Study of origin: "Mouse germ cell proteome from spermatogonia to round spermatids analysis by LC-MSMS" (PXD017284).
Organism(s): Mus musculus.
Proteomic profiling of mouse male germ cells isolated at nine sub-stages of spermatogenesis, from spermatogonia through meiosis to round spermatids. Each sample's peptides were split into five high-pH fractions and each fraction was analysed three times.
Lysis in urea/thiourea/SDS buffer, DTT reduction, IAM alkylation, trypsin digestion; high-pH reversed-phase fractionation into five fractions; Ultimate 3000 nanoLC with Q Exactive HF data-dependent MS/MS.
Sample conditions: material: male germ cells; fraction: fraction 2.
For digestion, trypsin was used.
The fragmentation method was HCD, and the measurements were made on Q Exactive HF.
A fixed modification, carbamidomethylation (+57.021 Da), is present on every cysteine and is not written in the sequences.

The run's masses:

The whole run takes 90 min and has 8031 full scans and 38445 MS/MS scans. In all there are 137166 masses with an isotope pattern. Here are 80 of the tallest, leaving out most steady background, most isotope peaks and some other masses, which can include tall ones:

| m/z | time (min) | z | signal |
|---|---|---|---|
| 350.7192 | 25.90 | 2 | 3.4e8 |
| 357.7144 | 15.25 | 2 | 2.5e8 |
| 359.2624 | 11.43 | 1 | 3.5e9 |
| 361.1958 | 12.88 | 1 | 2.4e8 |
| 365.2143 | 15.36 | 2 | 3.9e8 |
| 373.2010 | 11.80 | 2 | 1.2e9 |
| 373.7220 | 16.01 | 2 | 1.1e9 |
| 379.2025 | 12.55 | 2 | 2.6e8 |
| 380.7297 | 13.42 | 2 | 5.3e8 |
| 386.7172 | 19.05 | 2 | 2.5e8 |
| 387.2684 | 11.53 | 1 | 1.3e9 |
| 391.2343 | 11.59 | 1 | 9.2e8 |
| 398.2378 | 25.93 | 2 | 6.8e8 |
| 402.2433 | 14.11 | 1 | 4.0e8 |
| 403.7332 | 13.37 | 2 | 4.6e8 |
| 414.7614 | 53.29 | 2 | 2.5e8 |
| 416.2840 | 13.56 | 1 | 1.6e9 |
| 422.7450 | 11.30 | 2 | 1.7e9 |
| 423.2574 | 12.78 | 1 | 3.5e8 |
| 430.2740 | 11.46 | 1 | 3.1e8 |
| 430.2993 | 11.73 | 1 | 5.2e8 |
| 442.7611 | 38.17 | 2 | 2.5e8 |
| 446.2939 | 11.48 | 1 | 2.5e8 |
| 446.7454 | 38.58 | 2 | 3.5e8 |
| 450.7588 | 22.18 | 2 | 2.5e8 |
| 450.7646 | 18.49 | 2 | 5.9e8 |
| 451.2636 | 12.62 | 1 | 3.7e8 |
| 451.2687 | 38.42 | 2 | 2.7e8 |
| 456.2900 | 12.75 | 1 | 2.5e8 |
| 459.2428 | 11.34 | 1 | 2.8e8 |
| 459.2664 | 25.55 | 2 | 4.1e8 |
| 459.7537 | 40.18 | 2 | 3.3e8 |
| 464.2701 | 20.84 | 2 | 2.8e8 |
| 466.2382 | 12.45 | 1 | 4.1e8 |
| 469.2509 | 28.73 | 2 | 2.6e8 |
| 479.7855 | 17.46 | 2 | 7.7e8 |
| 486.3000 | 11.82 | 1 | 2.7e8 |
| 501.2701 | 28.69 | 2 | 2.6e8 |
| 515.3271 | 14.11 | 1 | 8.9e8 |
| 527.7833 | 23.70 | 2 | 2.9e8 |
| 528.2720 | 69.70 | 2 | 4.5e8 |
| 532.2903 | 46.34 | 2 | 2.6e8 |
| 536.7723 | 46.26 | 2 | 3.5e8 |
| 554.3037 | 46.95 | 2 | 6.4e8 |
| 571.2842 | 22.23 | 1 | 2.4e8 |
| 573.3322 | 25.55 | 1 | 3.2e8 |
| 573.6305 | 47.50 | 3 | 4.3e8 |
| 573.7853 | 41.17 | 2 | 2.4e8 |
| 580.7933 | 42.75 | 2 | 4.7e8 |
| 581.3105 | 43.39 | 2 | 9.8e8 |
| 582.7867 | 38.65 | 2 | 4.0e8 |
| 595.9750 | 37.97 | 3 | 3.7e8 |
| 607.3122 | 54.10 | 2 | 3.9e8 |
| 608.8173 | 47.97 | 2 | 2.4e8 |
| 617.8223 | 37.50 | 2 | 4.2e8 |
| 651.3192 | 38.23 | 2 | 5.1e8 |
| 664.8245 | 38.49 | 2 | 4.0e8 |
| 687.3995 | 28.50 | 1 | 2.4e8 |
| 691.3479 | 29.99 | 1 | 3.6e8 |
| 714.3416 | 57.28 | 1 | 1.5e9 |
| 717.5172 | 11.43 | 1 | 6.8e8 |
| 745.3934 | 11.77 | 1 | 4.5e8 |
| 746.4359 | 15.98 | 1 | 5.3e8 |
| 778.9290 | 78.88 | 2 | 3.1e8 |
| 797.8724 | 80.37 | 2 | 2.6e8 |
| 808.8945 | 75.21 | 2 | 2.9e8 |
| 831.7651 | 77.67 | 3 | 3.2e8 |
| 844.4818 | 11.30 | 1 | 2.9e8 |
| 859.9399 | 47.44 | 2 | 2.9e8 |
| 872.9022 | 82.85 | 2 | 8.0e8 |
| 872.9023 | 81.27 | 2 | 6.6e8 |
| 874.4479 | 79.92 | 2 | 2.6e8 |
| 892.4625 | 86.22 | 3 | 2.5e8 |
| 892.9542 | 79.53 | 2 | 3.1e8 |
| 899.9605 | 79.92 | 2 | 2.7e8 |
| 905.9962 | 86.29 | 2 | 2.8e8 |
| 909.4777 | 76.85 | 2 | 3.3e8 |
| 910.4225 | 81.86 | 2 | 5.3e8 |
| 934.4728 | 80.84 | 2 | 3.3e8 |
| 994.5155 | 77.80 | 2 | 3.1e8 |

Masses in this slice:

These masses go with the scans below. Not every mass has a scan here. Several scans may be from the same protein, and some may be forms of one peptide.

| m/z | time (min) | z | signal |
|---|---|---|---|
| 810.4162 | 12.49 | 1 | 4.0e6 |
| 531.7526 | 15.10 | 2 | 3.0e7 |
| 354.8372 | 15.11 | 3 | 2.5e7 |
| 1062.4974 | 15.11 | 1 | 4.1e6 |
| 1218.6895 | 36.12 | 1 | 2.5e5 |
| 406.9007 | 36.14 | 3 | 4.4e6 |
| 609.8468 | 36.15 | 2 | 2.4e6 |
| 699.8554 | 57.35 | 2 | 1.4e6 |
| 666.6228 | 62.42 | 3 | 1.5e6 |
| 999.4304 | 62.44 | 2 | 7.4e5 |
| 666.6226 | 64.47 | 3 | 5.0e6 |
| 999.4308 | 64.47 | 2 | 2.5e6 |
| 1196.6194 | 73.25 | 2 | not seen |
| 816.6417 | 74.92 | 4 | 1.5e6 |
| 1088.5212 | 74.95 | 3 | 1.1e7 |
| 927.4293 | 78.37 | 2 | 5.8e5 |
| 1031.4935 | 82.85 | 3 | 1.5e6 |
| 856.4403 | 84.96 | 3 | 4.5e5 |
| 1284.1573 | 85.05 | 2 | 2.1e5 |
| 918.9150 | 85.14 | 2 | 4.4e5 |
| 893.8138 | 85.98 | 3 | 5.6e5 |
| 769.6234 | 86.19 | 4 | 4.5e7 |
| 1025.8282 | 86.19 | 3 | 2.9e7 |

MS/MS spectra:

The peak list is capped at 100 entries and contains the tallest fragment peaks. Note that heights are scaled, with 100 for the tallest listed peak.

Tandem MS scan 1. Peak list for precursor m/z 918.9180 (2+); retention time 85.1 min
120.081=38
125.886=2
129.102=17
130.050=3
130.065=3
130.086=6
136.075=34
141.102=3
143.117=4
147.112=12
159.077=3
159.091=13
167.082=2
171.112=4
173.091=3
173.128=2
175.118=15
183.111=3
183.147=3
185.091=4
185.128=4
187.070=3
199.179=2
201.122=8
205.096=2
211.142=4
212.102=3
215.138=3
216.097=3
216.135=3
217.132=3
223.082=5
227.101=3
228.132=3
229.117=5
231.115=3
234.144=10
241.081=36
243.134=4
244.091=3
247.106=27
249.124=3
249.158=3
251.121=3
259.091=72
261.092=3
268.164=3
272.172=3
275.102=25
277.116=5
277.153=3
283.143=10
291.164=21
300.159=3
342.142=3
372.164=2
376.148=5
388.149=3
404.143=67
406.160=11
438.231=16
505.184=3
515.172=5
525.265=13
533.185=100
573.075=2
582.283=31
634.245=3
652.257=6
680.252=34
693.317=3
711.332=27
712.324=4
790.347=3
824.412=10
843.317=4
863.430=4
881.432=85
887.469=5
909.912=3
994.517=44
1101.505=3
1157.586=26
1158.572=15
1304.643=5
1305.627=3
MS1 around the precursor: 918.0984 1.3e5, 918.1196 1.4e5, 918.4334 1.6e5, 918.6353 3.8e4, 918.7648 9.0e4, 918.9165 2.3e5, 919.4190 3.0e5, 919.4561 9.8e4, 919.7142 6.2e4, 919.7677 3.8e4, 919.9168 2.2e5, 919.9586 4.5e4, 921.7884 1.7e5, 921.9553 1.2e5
Peptide: (pyro)-QYEEFYIGLEGSFGSK
Confidence: 0.99
Other possibilities: none found
From: DNA replication licensing factor MCM3 (Mcm3, P25206)
Peak assignments:
533.185 → b4
881.432 → y9
259.091 → internal-EE
404.143 → b3
994.517 → y10
120.081 → imm. F
241.081 → internal-EE-H2O
136.075 → imm. Y
680.252 → b5
582.283 → y6
247.106 → a2
711.332 → y7
1157.586 → y11
275.102 → b2
291.164 → y3
129.102 → y1-H2O
438.231 → y4
525.265 → y5
147.112 → y1
406.160 → internal-EEF
824.412 → y8
234.144 → y2
652.257 → a5
130.086 → y1-NH3
277.116 → internal-EF
1304.643 → y12
515.172 → b4-H2O
376.148 → a3
143.117 → internal-IG-CO
863.430 → y9-H2O
843.317 → b6
171.112 → internal-IG
243.134 → internal-LE
249.158 → internal-YI-CO
215.138 → internal-LE-CO
159.077 → internal-EG-CO
388.149 → internal-EEF-H2O
249.124 → internal-EF-CO
187.070 → internal-EG
693.317 → y7-H2O
216.135 → y2-H2O
277.153 → internal-YI
909.912 → p-H2O++
205.096 → internal-FG

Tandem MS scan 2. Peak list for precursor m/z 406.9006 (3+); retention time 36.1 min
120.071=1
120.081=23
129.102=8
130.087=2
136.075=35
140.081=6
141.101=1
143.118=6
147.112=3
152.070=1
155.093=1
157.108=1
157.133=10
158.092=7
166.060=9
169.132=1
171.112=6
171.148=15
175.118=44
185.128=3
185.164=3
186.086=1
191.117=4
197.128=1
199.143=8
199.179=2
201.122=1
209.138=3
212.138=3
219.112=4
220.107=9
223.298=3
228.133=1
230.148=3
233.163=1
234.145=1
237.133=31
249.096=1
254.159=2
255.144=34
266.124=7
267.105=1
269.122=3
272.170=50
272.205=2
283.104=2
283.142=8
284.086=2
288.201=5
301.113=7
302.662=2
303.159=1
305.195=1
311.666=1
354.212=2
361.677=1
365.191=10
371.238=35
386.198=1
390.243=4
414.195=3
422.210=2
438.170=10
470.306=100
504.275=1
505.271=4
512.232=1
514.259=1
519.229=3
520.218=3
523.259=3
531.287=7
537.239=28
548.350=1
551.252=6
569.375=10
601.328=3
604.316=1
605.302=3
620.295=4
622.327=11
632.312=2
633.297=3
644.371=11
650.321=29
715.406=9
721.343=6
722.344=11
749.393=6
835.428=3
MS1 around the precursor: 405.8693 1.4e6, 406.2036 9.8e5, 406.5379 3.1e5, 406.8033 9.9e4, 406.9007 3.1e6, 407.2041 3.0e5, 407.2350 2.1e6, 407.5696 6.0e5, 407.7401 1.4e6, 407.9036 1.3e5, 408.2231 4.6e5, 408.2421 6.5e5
Peptide: VHQGDLVVVPR
Confidence: 0.99
Other possibilities: none found
From: Glycerol-3-phosphate acyltransferase 2, mitochondrial (Gpat2, Q14DK4)
Peak assignments:
470.306 → y4
272.170 → y2
175.118 → y1
371.238 → y3
255.144 → y2-NH3
237.133 → b2
650.321 → b6
537.239 → b5
171.148 → internal-VV-CO
622.327 → a6
569.375 → y5
365.191 → b3
438.170 → internal-HQGD
199.143 → internal-VV
301.113 → internal-QGD
266.124 → internal-HQ
158.092 → y1-NH3
749.393 → b7
390.243 → y7-H2O++
519.229 → b5-H2O
633.297 → b6-NH3
269.122 → b5++
414.195 → internal-QGDL
209.138 → a2
254.159 → y2-H2O
632.312 → b6-H2O
422.210 → b4
354.212 → y3-NH3
157.108 → y1-H2O
169.132 → internal-VP-CO
186.086 → internal-QG
197.128 → internal-VP

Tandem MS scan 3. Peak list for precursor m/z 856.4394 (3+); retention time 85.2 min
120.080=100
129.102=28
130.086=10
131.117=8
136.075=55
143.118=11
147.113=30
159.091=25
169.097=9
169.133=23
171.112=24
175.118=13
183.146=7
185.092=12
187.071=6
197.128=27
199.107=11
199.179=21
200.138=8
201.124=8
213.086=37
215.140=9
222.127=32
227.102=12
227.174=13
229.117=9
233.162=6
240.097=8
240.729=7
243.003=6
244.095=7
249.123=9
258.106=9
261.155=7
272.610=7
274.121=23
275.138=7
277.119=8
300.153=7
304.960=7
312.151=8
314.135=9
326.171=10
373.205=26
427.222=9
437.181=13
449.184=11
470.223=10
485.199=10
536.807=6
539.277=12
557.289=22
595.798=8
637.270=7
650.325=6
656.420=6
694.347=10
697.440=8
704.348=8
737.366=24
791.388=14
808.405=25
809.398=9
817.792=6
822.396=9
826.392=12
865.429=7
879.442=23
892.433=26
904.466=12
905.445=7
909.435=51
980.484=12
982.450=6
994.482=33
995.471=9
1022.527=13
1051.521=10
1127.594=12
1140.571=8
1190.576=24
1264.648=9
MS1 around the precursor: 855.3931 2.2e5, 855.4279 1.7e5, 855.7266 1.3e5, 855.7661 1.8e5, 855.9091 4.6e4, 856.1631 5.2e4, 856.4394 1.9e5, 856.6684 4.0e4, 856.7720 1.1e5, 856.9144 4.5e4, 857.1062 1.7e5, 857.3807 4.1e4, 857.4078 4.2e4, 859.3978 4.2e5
Peptide: VPPEGPWELQGIELLSQNELYR
Confidence: 0.90
Other possibilities: none found
From: Glycerol-3-phosphate acyltransferase 2, mitochondrial (Gpat2, Q14DK4)
Peak assignments:
136.075 → imm. Y
909.435 → y7
197.128 → b2
159.091 → imm. W
1190.576 → b11
169.133 → a2
175.118 → y1
1022.527 → y8
694.347 → y5
822.396 → y6
1264.648 → y10
300.153 → internal-GIE

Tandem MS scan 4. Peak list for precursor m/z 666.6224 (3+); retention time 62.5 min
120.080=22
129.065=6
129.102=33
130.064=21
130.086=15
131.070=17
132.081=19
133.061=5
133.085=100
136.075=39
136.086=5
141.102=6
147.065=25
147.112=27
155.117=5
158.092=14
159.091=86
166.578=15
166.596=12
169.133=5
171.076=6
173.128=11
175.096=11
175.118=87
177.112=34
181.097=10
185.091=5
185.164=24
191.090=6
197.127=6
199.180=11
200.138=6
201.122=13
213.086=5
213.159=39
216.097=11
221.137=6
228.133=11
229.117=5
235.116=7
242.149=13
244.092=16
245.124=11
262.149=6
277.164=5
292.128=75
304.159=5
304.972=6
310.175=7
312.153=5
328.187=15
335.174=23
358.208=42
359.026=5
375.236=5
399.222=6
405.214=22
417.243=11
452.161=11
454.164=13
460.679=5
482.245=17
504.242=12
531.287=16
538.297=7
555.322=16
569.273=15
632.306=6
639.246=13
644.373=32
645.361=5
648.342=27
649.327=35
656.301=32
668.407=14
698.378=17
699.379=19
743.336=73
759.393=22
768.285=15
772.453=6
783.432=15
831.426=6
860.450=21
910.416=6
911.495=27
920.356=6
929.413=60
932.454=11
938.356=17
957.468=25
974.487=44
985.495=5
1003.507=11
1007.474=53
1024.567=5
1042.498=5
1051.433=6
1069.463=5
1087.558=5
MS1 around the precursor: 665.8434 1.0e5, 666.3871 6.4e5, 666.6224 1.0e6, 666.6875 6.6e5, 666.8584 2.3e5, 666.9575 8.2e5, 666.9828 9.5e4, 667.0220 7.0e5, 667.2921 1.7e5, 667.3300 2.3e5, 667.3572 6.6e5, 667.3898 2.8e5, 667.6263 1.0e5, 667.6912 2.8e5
Peptide: SNHN(deam)GQETSLWSSSFGMK
Confidence: 0.85
Other possibilities: SN(deam)HNGQETSLWSSSFGMK (prob. 0.10)
The peaks do not settle the modification site.
From: Glycerol-3-phosphate acyltransferase 2, mitochondrial (Gpat2, Q14DK4)
Peak assignments under the best match:
159.091 → imm. W
292.128 → internal-SFG
743.336 → y7
929.413 → y8
129.102 → y1-H2O
656.301 → y6
147.112 → y1
335.174 → y3
120.080 → imm. F
482.245 → y4
938.356 → b9-H2O
131.070 → y2-NH3++
768.285 → b7
569.273 → y5
130.086 → y1-NH3
639.246 → b6
454.164 → b4
1051.433 → b10-H2O
1069.463 → b10
1042.498 → y9

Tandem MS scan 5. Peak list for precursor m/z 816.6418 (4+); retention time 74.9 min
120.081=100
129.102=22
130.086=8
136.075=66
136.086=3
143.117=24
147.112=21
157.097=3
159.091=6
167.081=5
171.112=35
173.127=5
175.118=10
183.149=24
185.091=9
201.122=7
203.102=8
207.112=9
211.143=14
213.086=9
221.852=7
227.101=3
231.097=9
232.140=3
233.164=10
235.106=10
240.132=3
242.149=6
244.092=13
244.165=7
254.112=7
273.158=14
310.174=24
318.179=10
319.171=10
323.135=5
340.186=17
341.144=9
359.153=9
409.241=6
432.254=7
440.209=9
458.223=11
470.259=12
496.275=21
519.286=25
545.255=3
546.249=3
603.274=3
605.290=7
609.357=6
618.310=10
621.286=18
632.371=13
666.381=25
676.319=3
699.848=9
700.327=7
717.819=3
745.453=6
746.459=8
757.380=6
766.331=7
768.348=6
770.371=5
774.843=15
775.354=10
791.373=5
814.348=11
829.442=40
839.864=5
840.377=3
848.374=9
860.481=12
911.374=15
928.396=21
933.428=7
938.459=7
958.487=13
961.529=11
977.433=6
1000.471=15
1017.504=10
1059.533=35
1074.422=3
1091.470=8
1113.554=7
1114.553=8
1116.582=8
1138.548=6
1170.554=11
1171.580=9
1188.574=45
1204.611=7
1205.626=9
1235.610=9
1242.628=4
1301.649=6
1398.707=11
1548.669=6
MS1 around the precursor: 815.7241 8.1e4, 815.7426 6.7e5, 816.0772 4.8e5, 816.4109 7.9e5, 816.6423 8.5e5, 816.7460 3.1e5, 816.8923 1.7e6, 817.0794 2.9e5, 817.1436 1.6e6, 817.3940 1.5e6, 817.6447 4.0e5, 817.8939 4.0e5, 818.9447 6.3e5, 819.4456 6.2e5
Peptide: VAFPSSSVYPTKDEENNPLETEYGLSVYK
Confidence: 0.99
Other possibilities: none found
From: DNA replication licensing factor MCM3 (Mcm3, P25206)
Peak assignments:
120.081 → imm. F
136.075 → imm. Y
1188.574 → y10
829.442 → y7
171.112 → b2
1059.533 → y9
666.381 → y6
143.117 → a2
310.174 → y2
183.149 → internal-PL-CO
129.102 → y1-H2O
496.275 → y4
147.112 → y1
621.286 → internal-PSSSVY
340.186 → internal-PLE
211.143 → internal-PL
244.092 → internal-EN
958.487 → y8
1398.707 → y12
1170.554 → y10-H2O
458.223 → internal-PSSSV
318.179 → b3
1017.504 → b10-H2O
185.091 → internal-PS
359.153 → internal-PSSS
231.097 → internal-ET
213.086 → internal-ET-H2O
130.086 → y1-NH3
203.102 → internal-ET-CO
201.122 → internal-LS
938.459 → b9
933.428 → b17++
1301.649 → y11
609.357 → y5
757.380 → b8-H2O
409.241 → y3
167.081 → internal-PS-H2O
173.127 → internal-LS-CO
157.097 → internal-PS-CO
676.319 → b7

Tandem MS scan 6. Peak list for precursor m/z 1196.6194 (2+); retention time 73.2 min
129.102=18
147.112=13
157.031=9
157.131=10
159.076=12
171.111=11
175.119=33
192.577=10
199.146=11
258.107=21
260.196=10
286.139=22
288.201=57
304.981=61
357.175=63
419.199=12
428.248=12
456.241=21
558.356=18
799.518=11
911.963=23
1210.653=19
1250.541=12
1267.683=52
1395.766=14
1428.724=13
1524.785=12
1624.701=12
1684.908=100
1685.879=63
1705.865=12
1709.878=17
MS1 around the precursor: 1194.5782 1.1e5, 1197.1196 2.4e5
Peptide: VAN(deam)AVVQNAEQGPNAEQLGQLLK
Confidence: 0.98
Other possibilities: none found
From: Serine/threonine-protein phosphatase 6 regulatory subunit 1 (Ppp6r1, Q7TSI3)
Peak assignments:
357.175 → b4
1267.683 → y12
286.139 → b3
456.241 → b5
258.107 → internal-AN(deam)A
1210.653 → y11
558.356 → y5
129.102 → y1-H2O
1709.878 → y16
1395.766 → y13
147.112 → y1
1524.785 → y14
428.248 → a5
171.111 → b2
260.196 → y2

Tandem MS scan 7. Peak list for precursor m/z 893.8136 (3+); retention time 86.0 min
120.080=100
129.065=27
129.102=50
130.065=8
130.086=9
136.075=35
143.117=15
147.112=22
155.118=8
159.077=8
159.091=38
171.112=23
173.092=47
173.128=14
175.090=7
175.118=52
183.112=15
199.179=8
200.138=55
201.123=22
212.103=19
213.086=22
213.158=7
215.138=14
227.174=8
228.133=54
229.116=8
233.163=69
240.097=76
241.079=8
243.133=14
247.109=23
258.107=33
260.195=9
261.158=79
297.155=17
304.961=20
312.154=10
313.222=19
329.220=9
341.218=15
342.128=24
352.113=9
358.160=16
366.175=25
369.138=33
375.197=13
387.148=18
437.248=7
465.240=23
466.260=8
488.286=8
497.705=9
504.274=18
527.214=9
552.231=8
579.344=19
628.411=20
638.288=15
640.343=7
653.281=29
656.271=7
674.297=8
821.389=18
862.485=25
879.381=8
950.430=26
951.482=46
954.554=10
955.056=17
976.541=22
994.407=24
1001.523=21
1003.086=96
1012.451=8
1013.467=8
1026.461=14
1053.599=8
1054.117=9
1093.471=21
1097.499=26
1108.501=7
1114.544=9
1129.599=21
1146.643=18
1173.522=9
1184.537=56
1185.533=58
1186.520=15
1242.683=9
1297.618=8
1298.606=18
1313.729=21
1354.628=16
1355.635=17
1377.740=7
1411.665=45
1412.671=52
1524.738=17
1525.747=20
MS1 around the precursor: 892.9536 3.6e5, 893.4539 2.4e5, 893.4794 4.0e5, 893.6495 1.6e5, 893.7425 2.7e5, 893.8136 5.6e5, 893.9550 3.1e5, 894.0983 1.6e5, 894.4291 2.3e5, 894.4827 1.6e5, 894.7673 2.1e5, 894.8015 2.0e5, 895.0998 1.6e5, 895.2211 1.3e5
Peptide: EQEWTPPTGLLLALKEEDQLLVR picked at isotope +1
Confidence: 0.99
Other possibilities: none found
From: Glycerol-3-phosphate acyltransferase 2, mitochondrial (Gpat2, Q14DK4)
Peak assignments:
1003.086 → y18++
240.097 → b2-H2O
175.118 → y1
159.091 → imm. W
258.107 → b2
369.138 → b3-H2O
1129.599 → y9
1001.523 → y8
1313.729 → y11
628.411 → y5
579.344 → internal-PPTGLL
313.222 → internal-ALK
1146.643 → y20++
387.148 → b3
955.056 → y17++ M+1
1026.461 → b9
954.554 → y17++
1242.683 → y10
466.260 → internal-PPTGL
241.079 → b2-NH3
1053.599 → y19++
656.271 → b5-H2O

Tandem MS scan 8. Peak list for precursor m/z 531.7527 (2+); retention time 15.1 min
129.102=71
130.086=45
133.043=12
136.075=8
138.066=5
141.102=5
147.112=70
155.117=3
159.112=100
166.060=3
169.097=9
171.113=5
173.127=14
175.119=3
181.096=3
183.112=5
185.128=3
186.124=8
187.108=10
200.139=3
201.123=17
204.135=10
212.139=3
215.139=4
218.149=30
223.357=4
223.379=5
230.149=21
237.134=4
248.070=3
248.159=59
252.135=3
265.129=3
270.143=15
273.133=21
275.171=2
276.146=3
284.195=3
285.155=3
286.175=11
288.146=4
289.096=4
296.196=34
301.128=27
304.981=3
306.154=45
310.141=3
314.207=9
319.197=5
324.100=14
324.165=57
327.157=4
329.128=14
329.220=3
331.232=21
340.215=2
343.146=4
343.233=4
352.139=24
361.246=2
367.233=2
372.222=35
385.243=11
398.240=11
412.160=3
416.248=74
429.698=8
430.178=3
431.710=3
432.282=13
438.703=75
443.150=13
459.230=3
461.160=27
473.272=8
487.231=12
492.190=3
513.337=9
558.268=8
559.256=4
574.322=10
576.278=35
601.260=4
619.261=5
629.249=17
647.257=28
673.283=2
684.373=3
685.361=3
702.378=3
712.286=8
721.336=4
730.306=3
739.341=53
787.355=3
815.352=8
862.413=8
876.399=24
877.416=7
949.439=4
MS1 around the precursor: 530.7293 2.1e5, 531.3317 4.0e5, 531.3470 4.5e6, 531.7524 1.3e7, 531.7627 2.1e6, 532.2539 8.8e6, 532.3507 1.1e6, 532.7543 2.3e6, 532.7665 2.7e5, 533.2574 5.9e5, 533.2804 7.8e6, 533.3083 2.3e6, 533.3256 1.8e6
Peptide: SVHYCPATK
Confidence: 0.99
Other possibilities: none found
From: DNA replication licensing factor MCM3 (Mcm3, P25206)
Peak assignments:
159.112 → a2
438.703 → y7++
416.248 → y4
129.102 → y1-H2O
147.112 → y1
248.159 → y2
324.165 → b3
739.341 → y6
306.154 → b3-H2O
130.086 → y1-NH3
576.278 → y5
647.257 → b5
461.160 → internal-HYC
301.128 → internal-HY
876.399 → y7
273.133 → internal-HY-CO
230.149 → y2-H2O
629.249 → b5-H2O
270.143 → internal-PAT
324.100 → internal-YC
329.128 → internal-CPA
487.231 → b4
133.043 → imm. C(cam)
398.240 → y4-H2O
187.108 → b2
169.097 → b2-H2O
815.352 → b7
136.075 → imm. Y
558.268 → y5-H2O
429.698 → y7-H2O++
619.261 → a5
319.197 → y3
237.134 → internal-VH
721.336 → y6-H2O
559.256 → y5-NH3
252.135 → internal-PAT-H2O
787.355 → a7
459.230 → a4
492.190 → internal-YCPA

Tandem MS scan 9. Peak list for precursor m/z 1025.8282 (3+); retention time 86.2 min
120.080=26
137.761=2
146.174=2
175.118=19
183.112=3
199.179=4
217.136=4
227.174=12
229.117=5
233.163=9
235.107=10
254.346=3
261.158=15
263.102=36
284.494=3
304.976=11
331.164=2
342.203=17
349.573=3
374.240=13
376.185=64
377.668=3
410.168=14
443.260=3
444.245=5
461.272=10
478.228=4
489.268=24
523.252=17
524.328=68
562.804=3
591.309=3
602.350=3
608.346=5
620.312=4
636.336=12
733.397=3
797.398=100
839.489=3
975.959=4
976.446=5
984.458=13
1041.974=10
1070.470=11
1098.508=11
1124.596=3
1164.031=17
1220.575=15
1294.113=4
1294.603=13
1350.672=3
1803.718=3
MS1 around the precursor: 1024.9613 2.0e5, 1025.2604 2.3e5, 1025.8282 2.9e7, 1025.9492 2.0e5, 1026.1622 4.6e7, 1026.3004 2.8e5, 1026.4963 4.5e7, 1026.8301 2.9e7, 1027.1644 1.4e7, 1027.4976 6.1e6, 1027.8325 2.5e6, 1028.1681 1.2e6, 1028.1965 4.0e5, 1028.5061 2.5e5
Peptide: FDLLFIMLDQMDPEQDREISDHVLR
Confidence: 0.99
Other possibilities: none found
From: DNA replication licensing factor MCM3 (Mcm3, P25206)
Peak assignments:
797.398 → y13++
524.328 → y4
376.185 → b3
263.102 → b2
120.080 → imm. F
489.268 → b4
175.118 → y1
1164.031 → y19++
342.203 → internal-DLL
261.158 → internal-LF
1220.575 → y20++
374.240 → internal-LLF
984.458 → y16++
227.174 → internal-LL
636.336 → b5
1098.508 → y18++
1041.974 → y17++
461.272 → a4
235.107 → a2
233.163 → internal-LF-CO
229.117 → internal-DL
1294.113 → y21++
199.179 → internal-LL-CO
975.959 → y16-NH3++
562.804 → y9++
1124.596 → y9

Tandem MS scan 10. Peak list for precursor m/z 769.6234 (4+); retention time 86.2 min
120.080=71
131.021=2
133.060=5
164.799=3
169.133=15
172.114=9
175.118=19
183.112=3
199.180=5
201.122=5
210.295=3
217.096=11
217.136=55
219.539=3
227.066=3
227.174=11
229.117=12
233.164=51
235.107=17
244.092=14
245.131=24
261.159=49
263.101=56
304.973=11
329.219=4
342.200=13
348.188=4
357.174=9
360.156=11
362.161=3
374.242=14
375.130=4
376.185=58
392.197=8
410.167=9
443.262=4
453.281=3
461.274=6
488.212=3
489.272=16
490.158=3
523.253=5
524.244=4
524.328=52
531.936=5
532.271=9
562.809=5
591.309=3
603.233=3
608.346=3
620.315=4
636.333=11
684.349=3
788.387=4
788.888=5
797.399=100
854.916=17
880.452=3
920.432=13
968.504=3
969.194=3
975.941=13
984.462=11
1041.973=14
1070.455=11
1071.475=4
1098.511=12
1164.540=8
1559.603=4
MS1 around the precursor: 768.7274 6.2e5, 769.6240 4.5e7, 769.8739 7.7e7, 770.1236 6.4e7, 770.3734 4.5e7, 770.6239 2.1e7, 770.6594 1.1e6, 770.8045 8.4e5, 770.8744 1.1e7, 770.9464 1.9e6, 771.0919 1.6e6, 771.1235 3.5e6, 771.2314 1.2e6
The same neutral mass as scan 9, in a different charge state and at about the same time. Shared peaks include scan 9's b5, y1, y4, y9++, y13++, y16++, y17++ and y18++.
Peptide: FDLLFIMLDQMDPEQDREISDHVLR
Confidence: 0.99
Other possibilities: none found
From: DNA replication licensing factor MCM3 (Mcm3, P25206)
Peak assignments:
797.399 → y13++
120.080 → imm. F
376.185 → b3
263.101 → b2
217.136 → internal-IM-CO
524.328 → y4
233.164 → internal-LF-CO
261.159 → internal-LF
245.131 → internal-IM
175.118 → y1
854.916 → y14++
235.107 → a2
489.272 → b4
244.092 → internal-DQ
1041.973 → y17++
374.242 → internal-LLF
975.941 → y16-NH3++
920.432 → y15++
342.200 → internal-DLL
1098.511 → y18++
229.117 → internal-DL
984.462 → y16++
360.156 → internal-MLD
636.333 → b5
227.174 → internal-LL
357.174 → internal-LDQ
532.271 → y13+++ M+1
392.197 → internal-FIM
461.274 → a4
531.936 → y13+++
788.888 → y13-NH3++
199.180 → internal-LL-CO
562.809 → y9++
201.122 → internal-IS
375.130 → internal-DQM
348.188 → a3
620.315 → y10++
788.387 → y13-H2O++
880.452 → b7
684.349 → y11++
968.504 → y8
488.212 → internal-MLDQ
490.158 → internal-DQMD
183.112 → internal-IS-H2O

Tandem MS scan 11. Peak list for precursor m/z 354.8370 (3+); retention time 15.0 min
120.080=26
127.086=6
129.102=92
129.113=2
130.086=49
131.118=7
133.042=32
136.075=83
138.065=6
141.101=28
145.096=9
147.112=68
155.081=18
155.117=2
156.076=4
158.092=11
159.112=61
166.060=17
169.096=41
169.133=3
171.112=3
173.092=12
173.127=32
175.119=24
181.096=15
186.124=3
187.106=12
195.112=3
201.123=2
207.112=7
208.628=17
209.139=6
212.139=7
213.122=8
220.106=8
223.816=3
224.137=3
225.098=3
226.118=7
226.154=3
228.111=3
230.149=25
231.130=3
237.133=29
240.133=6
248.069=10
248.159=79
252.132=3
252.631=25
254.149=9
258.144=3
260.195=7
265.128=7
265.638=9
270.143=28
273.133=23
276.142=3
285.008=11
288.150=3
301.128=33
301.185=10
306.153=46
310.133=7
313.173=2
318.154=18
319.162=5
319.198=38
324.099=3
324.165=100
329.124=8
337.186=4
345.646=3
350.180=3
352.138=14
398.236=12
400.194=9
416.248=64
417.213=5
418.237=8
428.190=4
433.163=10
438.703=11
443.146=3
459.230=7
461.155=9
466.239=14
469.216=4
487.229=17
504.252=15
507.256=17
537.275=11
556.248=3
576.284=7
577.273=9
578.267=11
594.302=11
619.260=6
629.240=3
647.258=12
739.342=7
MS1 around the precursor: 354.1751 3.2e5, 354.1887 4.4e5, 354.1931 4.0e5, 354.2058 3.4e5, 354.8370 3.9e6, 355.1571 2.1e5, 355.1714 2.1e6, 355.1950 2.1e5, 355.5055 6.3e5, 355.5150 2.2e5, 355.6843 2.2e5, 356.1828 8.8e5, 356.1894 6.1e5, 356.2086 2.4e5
Same neutral mass as scan 8, in a different charge state and at about the same time. Recurring here: scan 8's b5, y1, y2, y3, y4, y5, y6 and y7++.
Peptide: SVHYCPATK
Confidence: 0.99
Other possibilities: none found
From: DNA replication licensing factor MCM3 (Mcm3, P25206)
Peak assignments:
324.165 → b3
129.102 → y1-H2O
136.075 → imm. Y
248.159 → y2
147.112 → y1
416.248 → y4
159.112 → a2
130.086 → y1-NH3
306.153 → b3-H2O
169.096 → b2-H2O
319.198 → y3
301.128 → internal-HY
133.042 → imm. C(cam)
237.133 → internal-VH
270.143 → internal-PAT
230.149 → y2-H2O
273.133 → internal-HY-CO
155.081 → internal-AT-H2O
208.628 → y4++
487.229 → b4
398.236 → y4-H2O
187.106 → b2
647.258 → b5
173.092 → internal-AT
438.703 → y7++
301.185 → y3-H2O
461.155 → internal-HYC
145.096 → internal-AT-CO
400.194 → internal-VHY
329.124 → internal-CPA
739.342 → y6
459.230 → a4
576.284 → y5
619.260 → a5
209.139 → internal-VH-CO
469.216 → b4-H2O
231.130 → y2-NH3
252.132 → internal-PAT-H2O
324.099 → internal-YC

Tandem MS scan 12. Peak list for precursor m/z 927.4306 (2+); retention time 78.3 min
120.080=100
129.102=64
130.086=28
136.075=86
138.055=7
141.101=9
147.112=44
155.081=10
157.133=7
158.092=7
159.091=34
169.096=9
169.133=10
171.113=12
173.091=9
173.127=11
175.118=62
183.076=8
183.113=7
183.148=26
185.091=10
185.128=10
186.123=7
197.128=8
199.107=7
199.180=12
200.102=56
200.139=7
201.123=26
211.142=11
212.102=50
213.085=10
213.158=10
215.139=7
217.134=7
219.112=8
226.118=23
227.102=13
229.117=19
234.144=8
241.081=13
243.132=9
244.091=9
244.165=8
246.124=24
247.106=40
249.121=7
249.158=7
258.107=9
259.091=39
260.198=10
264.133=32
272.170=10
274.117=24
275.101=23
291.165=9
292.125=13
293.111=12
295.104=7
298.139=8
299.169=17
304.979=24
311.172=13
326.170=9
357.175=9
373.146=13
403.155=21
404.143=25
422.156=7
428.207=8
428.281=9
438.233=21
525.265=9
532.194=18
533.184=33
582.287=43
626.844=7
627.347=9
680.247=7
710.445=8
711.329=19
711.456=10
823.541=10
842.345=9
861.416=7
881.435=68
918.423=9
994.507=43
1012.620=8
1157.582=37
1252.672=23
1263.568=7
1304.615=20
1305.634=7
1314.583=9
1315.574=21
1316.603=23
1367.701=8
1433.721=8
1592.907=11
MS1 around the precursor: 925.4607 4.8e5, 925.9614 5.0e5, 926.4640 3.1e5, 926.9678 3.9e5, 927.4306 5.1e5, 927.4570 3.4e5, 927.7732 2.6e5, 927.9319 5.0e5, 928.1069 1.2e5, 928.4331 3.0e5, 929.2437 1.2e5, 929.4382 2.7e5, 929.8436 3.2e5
Relative to scan 1, the neutral mass is about 17.03 Da heavier. Shared peaks include scan 1's y2, y3, y4, y5, y6, y7, y9 and y11. Moved by the same mass: scan 1's b2 to 292.125.
Peptide: QYEEFYIGLEGSFGSK
Confidence: 0.99
Other possibilities: none found
From: DNA replication licensing factor MCM3 (Mcm3, P25206)
Peak assignments:
120.080 → imm. F
136.075 → imm. Y
881.435 → y9
129.102 → y1-H2O
147.112 → y1
582.287 → y6
259.091 → internal-EE
1157.582 → y11
533.184 → b4-NH3
264.133 → a2
130.086 → y1-NH3
404.143 → b3-NH3
274.117 → b2-H2O
275.101 → b2-NH3
438.233 → y4
711.329 → y7
241.081 → internal-EE-H2O
292.125 → b2
171.113 → internal-IG
293.111 → internal-YE
918.423 → p-H2O++
243.132 → internal-LE
357.175 → internal-GLEG
525.265 → y5
291.165 → y3
234.144 → y2
422.156 → internal-YEE
215.139 → internal-LE-CO

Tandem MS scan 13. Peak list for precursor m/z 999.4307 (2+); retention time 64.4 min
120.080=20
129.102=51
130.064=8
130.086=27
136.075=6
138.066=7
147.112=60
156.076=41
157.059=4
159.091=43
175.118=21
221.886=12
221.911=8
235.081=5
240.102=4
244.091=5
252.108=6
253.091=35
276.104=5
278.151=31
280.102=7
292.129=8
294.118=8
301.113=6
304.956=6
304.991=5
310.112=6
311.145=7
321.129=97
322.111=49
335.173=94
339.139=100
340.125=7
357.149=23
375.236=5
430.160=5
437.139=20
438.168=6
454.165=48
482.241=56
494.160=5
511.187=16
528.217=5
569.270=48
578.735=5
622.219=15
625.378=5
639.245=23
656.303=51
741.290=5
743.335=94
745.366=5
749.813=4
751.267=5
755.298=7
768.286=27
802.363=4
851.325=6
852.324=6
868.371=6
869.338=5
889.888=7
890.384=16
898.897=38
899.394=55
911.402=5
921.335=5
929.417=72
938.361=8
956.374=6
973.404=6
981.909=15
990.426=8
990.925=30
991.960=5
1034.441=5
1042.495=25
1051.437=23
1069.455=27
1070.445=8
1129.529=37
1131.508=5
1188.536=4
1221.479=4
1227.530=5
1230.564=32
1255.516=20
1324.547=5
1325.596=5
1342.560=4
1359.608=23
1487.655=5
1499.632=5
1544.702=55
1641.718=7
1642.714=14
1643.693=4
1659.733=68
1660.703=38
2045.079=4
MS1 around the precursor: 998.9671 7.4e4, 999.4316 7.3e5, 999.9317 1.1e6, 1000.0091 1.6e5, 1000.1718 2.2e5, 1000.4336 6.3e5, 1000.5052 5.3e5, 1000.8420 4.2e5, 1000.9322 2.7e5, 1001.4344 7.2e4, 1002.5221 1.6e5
The same neutral mass as scan 4, at another charge, but 2 min later. Shared peaks include scan 4's y1, y3, y4, y5, y6, y7, y8 and y9.
Peptide: SNHN(deam)GQETSLWSSSFGMK
Confidence: 0.99
Other possibilities: none found
From: Glycerol-3-phosphate acyltransferase 2, mitochondrial (Gpat2, Q14DK4)
Peak assignments:
339.139 → b3
321.129 → b3-H2O
335.173 → y3
743.335 → y7
929.417 → y8
1659.733 → y15
147.112 → y1
482.241 → y4
899.394 → y16++ M+1
1544.702 → y14
656.303 → y6
129.102 → y1-H2O
322.111 → b3-NH3
454.165 → b4
569.270 → y5
159.091 → imm. W
898.897 → y16++
1129.529 → y10
253.091 → internal-HN(deam)
1230.564 → y11
278.151 → y2
990.925 → p-NH3++
1069.455 → b10
130.086 → y1-NH3
768.286 → b7
1042.495 → y9
639.245 → b6
1359.608 → y12
1051.437 → b10-H2O
1255.516 → b11
437.139 → b4-NH3
120.080 → imm. F
511.187 → b5
890.384 → y16-NH3++
622.219 → b6-NH3
1642.714 → y15-NH3
292.129 → internal-SFG
990.426 → p-H2O++
938.361 → b9-H2O
311.145 → a3
1641.718 → y15-H2O
889.888 → y16-H2O++
301.113 → internal-N(deam)GQ
310.112 → internal-HN(deam)G
956.374 → b9
852.324 → b8-H2O M+1
252.108 → internal-NH
438.168 → internal-HN(deam)GQ
851.325 → b8-H2O
494.160 → b5-NH3
1324.547 → b12-H2O
751.267 → b7-NH3
1227.530 → a11
869.338 → b8
911.402 → y8-H2O
749.813 → b14-H2O++
1342.560 → b12

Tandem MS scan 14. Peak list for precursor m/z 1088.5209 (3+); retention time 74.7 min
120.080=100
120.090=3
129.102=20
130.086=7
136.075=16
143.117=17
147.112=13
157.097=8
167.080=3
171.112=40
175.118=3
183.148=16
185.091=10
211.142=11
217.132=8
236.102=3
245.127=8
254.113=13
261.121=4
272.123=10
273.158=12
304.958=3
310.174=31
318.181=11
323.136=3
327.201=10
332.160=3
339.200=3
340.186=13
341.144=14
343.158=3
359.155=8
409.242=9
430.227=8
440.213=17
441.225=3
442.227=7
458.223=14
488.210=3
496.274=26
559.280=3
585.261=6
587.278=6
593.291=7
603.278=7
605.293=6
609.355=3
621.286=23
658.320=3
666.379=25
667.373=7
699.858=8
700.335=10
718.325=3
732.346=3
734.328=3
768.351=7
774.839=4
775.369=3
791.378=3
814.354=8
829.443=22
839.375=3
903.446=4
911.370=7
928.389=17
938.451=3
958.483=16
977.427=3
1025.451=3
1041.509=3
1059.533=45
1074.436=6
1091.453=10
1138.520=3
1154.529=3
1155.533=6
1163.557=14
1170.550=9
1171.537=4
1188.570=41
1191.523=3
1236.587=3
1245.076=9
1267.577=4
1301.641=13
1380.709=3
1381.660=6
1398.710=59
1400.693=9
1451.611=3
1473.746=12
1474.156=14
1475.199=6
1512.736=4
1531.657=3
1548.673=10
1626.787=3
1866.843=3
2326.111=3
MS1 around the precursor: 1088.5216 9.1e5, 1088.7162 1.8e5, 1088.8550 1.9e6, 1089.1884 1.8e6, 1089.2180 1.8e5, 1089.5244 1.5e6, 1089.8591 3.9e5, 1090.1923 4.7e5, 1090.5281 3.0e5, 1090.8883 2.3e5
The same neutral mass as scan 5, at another charge and at about the same time. The peaks in common include that scan's y5, y6, y7, y8, y9, y10, y11 and y12.
Peptide: VAFPSSSVYPTKDEENNPLETEYGLSVYK
Confidence: 0.99
Other possibilities: none found
From: DNA replication licensing factor MCM3 (Mcm3, P25206)
Peak assignments:
120.080 → imm. F
1398.710 → y12
1059.533 → y9
1188.570 → y10
171.112 → b2
310.174 → y2
496.274 → y4
666.379 → y6
621.286 → internal-PSSSVY
829.443 → y7
129.102 → y1-H2O
143.117 → a2
958.483 → y8
183.148 → internal-PL-CO
136.075 → imm. Y
458.223 → internal-PSSSV
1163.557 → y20++
340.186 → internal-PLE
1301.641 → y11
147.112 → y1
254.113 → internal-PSS-H2O
211.142 → internal-PL
318.181 → b3
185.091 → internal-PS
327.201 → internal-PTK
272.123 → internal-PSS
1170.550 → y10-H2O
1245.076 → y21++
409.242 → y3
157.097 → internal-PS-CO
699.858 → y12++
359.155 → internal-PSSS
245.127 → internal-FP
217.132 → internal-FP-CO
130.086 → y1-NH3
442.227 → internal-PTKD
1381.660 → y24++
261.121 → internal-YP
1171.537 → y10-NH3
1512.736 → y13
1866.843 → y16-H2O
609.355 → y5
1380.709 → y12-H2O
658.320 → b7-H2O
1041.509 → y9-H2O
2326.111 → y20
938.451 → b9
1626.787 → y14
167.080 → internal-PS-H2O
1236.587 → y21-NH3++
332.160 → internal-FPS

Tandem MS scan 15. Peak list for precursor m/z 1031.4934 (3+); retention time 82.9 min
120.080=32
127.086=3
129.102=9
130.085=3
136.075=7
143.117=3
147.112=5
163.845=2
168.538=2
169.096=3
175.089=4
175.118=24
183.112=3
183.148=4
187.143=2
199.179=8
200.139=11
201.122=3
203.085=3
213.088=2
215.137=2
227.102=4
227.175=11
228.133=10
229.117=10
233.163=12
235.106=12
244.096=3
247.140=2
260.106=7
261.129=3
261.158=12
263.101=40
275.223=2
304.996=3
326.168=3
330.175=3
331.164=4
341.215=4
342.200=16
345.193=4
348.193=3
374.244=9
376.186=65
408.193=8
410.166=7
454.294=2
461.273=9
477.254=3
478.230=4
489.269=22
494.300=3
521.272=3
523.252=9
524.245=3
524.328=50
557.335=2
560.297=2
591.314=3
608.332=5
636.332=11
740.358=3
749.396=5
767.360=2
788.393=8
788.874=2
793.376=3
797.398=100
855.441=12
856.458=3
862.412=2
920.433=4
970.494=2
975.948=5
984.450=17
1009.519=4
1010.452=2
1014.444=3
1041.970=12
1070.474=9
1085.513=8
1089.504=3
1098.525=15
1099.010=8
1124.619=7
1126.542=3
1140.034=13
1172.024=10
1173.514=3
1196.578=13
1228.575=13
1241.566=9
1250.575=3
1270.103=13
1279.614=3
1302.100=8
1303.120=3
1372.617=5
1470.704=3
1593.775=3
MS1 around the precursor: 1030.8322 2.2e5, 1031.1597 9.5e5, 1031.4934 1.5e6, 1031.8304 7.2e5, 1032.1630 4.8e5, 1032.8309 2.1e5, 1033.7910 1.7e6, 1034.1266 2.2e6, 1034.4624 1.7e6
Peptide: FDLLFIM(ox)LDQMDPEQDREISDHVLR picked at isotope +1
Confidence: 0.99
Other possibilities: none found
From: DNA replication licensing factor MCM3 (Mcm3, P25206)
Peak assignments:
797.398 → y13++
376.186 → b3
524.328 → y4
263.101 → b2
120.080 → imm. F
175.118 → y1
489.269 → b4
984.450 → y16++
342.200 → internal-DLL
1098.525 → y18++
1270.103 → y21-CH4SO++
1196.578 → y20-CH4SO++
1140.034 → y19-CH4SO++
1228.575 → y20++
1041.970 → y17++
261.158 → internal-LF
233.163 → internal-LF-CO
235.106 → a2
636.332 → b5
227.175 → internal-LL
1172.024 → y19++
229.117 → internal-DL
374.244 → internal-LLF
461.273 → a4
1302.100 → y21++
199.179 → internal-LL-CO
408.193 → internal-FIM(ox)
788.393 → y13-H2O++
260.106 → internal-QM
1124.619 → y9
975.948 → y16-NH3++
227.102 → internal-PE
1009.519 → b8
920.433 → y15++
740.358 → y12-NH3++
1593.775 → y13
348.193 → a3
201.122 → internal-IS
183.112 → internal-IS-H2O
1089.504 → y18-H2O++
788.874 → y13-NH3++
213.088 → internal-DP

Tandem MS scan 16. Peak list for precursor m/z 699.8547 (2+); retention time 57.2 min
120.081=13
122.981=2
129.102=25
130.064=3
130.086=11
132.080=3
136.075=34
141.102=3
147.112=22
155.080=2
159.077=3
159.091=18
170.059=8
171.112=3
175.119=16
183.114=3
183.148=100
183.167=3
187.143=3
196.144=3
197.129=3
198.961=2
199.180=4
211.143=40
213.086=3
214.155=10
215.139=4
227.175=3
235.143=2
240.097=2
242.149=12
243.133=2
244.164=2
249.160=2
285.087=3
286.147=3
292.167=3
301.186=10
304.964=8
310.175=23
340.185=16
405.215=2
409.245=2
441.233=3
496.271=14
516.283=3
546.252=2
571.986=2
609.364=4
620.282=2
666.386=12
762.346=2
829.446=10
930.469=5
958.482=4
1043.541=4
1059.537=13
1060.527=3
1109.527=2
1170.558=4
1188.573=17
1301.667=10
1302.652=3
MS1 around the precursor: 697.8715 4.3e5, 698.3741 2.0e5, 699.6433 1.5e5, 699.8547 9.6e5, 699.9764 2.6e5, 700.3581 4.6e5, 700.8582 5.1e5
Compared with scan 5, the neutral mass is about 1864.84 Da lighter. The peaks in common include that scan's y4, y5, y6, y7, y8, y9, y10 and y11.
Peptide: PLETEYGLSVYK
Confidence: 0.99
Other possibilities: none found
From: DNA replication licensing factor MCM3 (Mcm3, P25206)
Peak assignments:
183.148 → a2
211.143 → b2
136.075 → imm. Y
129.102 → y1-H2O
310.175 → y2
147.112 → y1
1188.573 → y10
340.185 → b3
496.271 → y4
1059.537 → y9
666.386 → y6
130.086 → y1-NH3
1301.667 → y11
829.446 → y7
958.482 → y8
215.139 → internal-LE-CO
1170.558 → y10-H2O
609.364 → y5
441.233 → b4
171.112 → internal-GL
292.167 → y2-H2O
243.133 → internal-LE
409.245 → y3

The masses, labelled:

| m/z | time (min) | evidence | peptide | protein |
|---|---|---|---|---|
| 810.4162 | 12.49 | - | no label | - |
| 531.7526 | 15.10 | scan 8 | SVHYCPATK | Mcm3 |
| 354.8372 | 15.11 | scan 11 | SVHYCPATK | Mcm3 |
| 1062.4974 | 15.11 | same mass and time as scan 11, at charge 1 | SVHYCPATK | Mcm3 |
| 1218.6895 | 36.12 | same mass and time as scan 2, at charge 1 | VHQGDLVVVPR | Gpat2 |
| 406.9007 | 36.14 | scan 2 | VHQGDLVVVPR | Gpat2 |
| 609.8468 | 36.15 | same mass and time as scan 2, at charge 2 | VHQGDLVVVPR | Gpat2 |
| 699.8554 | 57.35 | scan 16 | PLETEYGLSVYK | Mcm3 |
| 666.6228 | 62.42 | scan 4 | SNHN(deam)GQETSLWSSSFGMK (site uncertain) | Gpat2 |
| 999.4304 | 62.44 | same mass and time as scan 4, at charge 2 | SNHN(deam)GQETSLWSSSFGMK (site uncertain) | Gpat2 |
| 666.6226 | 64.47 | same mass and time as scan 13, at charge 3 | SNHN(deam)GQETSLWSSSFGMK | Gpat2 |
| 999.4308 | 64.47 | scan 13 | SNHN(deam)GQETSLWSSSFGMK | Gpat2 |
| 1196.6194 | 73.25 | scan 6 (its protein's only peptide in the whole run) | VAN(deam)AVVQNAEQGPNAEQLGQLLK | Ppp6r1 (rests on one peptide) |
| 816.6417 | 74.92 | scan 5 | VAFPSSSVYPTKDEENNPLETEYGLSVYK | Mcm3 |
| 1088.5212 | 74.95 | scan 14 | VAFPSSSVYPTKDEENNPLETEYGLSVYK | Mcm3 |
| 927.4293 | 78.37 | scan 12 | QYEEFYIGLEGSFGSK | Mcm3 |
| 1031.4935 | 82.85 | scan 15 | FDLLFIM(ox)LDQMDPEQDREISDHVLR picked at isotope +1 | Mcm3 |
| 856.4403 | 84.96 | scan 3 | VPPEGPWELQGIELLSQNELYR | Gpat2 |
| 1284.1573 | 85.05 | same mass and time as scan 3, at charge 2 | VPPEGPWELQGIELLSQNELYR | Gpat2 |
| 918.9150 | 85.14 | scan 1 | (pyro)-QYEEFYIGLEGSFGSK | Mcm3 |
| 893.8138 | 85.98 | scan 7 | EQEWTPPTGLLLALKEEDQLLVR picked at isotope +1 | Gpat2 |
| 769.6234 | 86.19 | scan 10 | FDLLFIMLDQMDPEQDREISDHVLR | Mcm3 |
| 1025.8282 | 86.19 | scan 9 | FDLLFIMLDQMDPEQDREISDHVLR | Mcm3 |

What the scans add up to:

- Scans 1, 5, 8, 9, 10, 11, 12, 14, 15 and 16: 5 peptides of DNA replication licensing factor MCM3 (Mcm3, P25206). These scans cover residues 94-109, 144-152, 166-194 and 479-503 of its 812 residues.
- Scans 2, 3, 4, 7 and 13: 4 peptides of Glycerol-3-phosphate acyltransferase 2, mitochondrial (Gpat2, Q14DK4). These scans cover residues 15-32, 422-444, 527-537 and 574-595 of its 801 residues.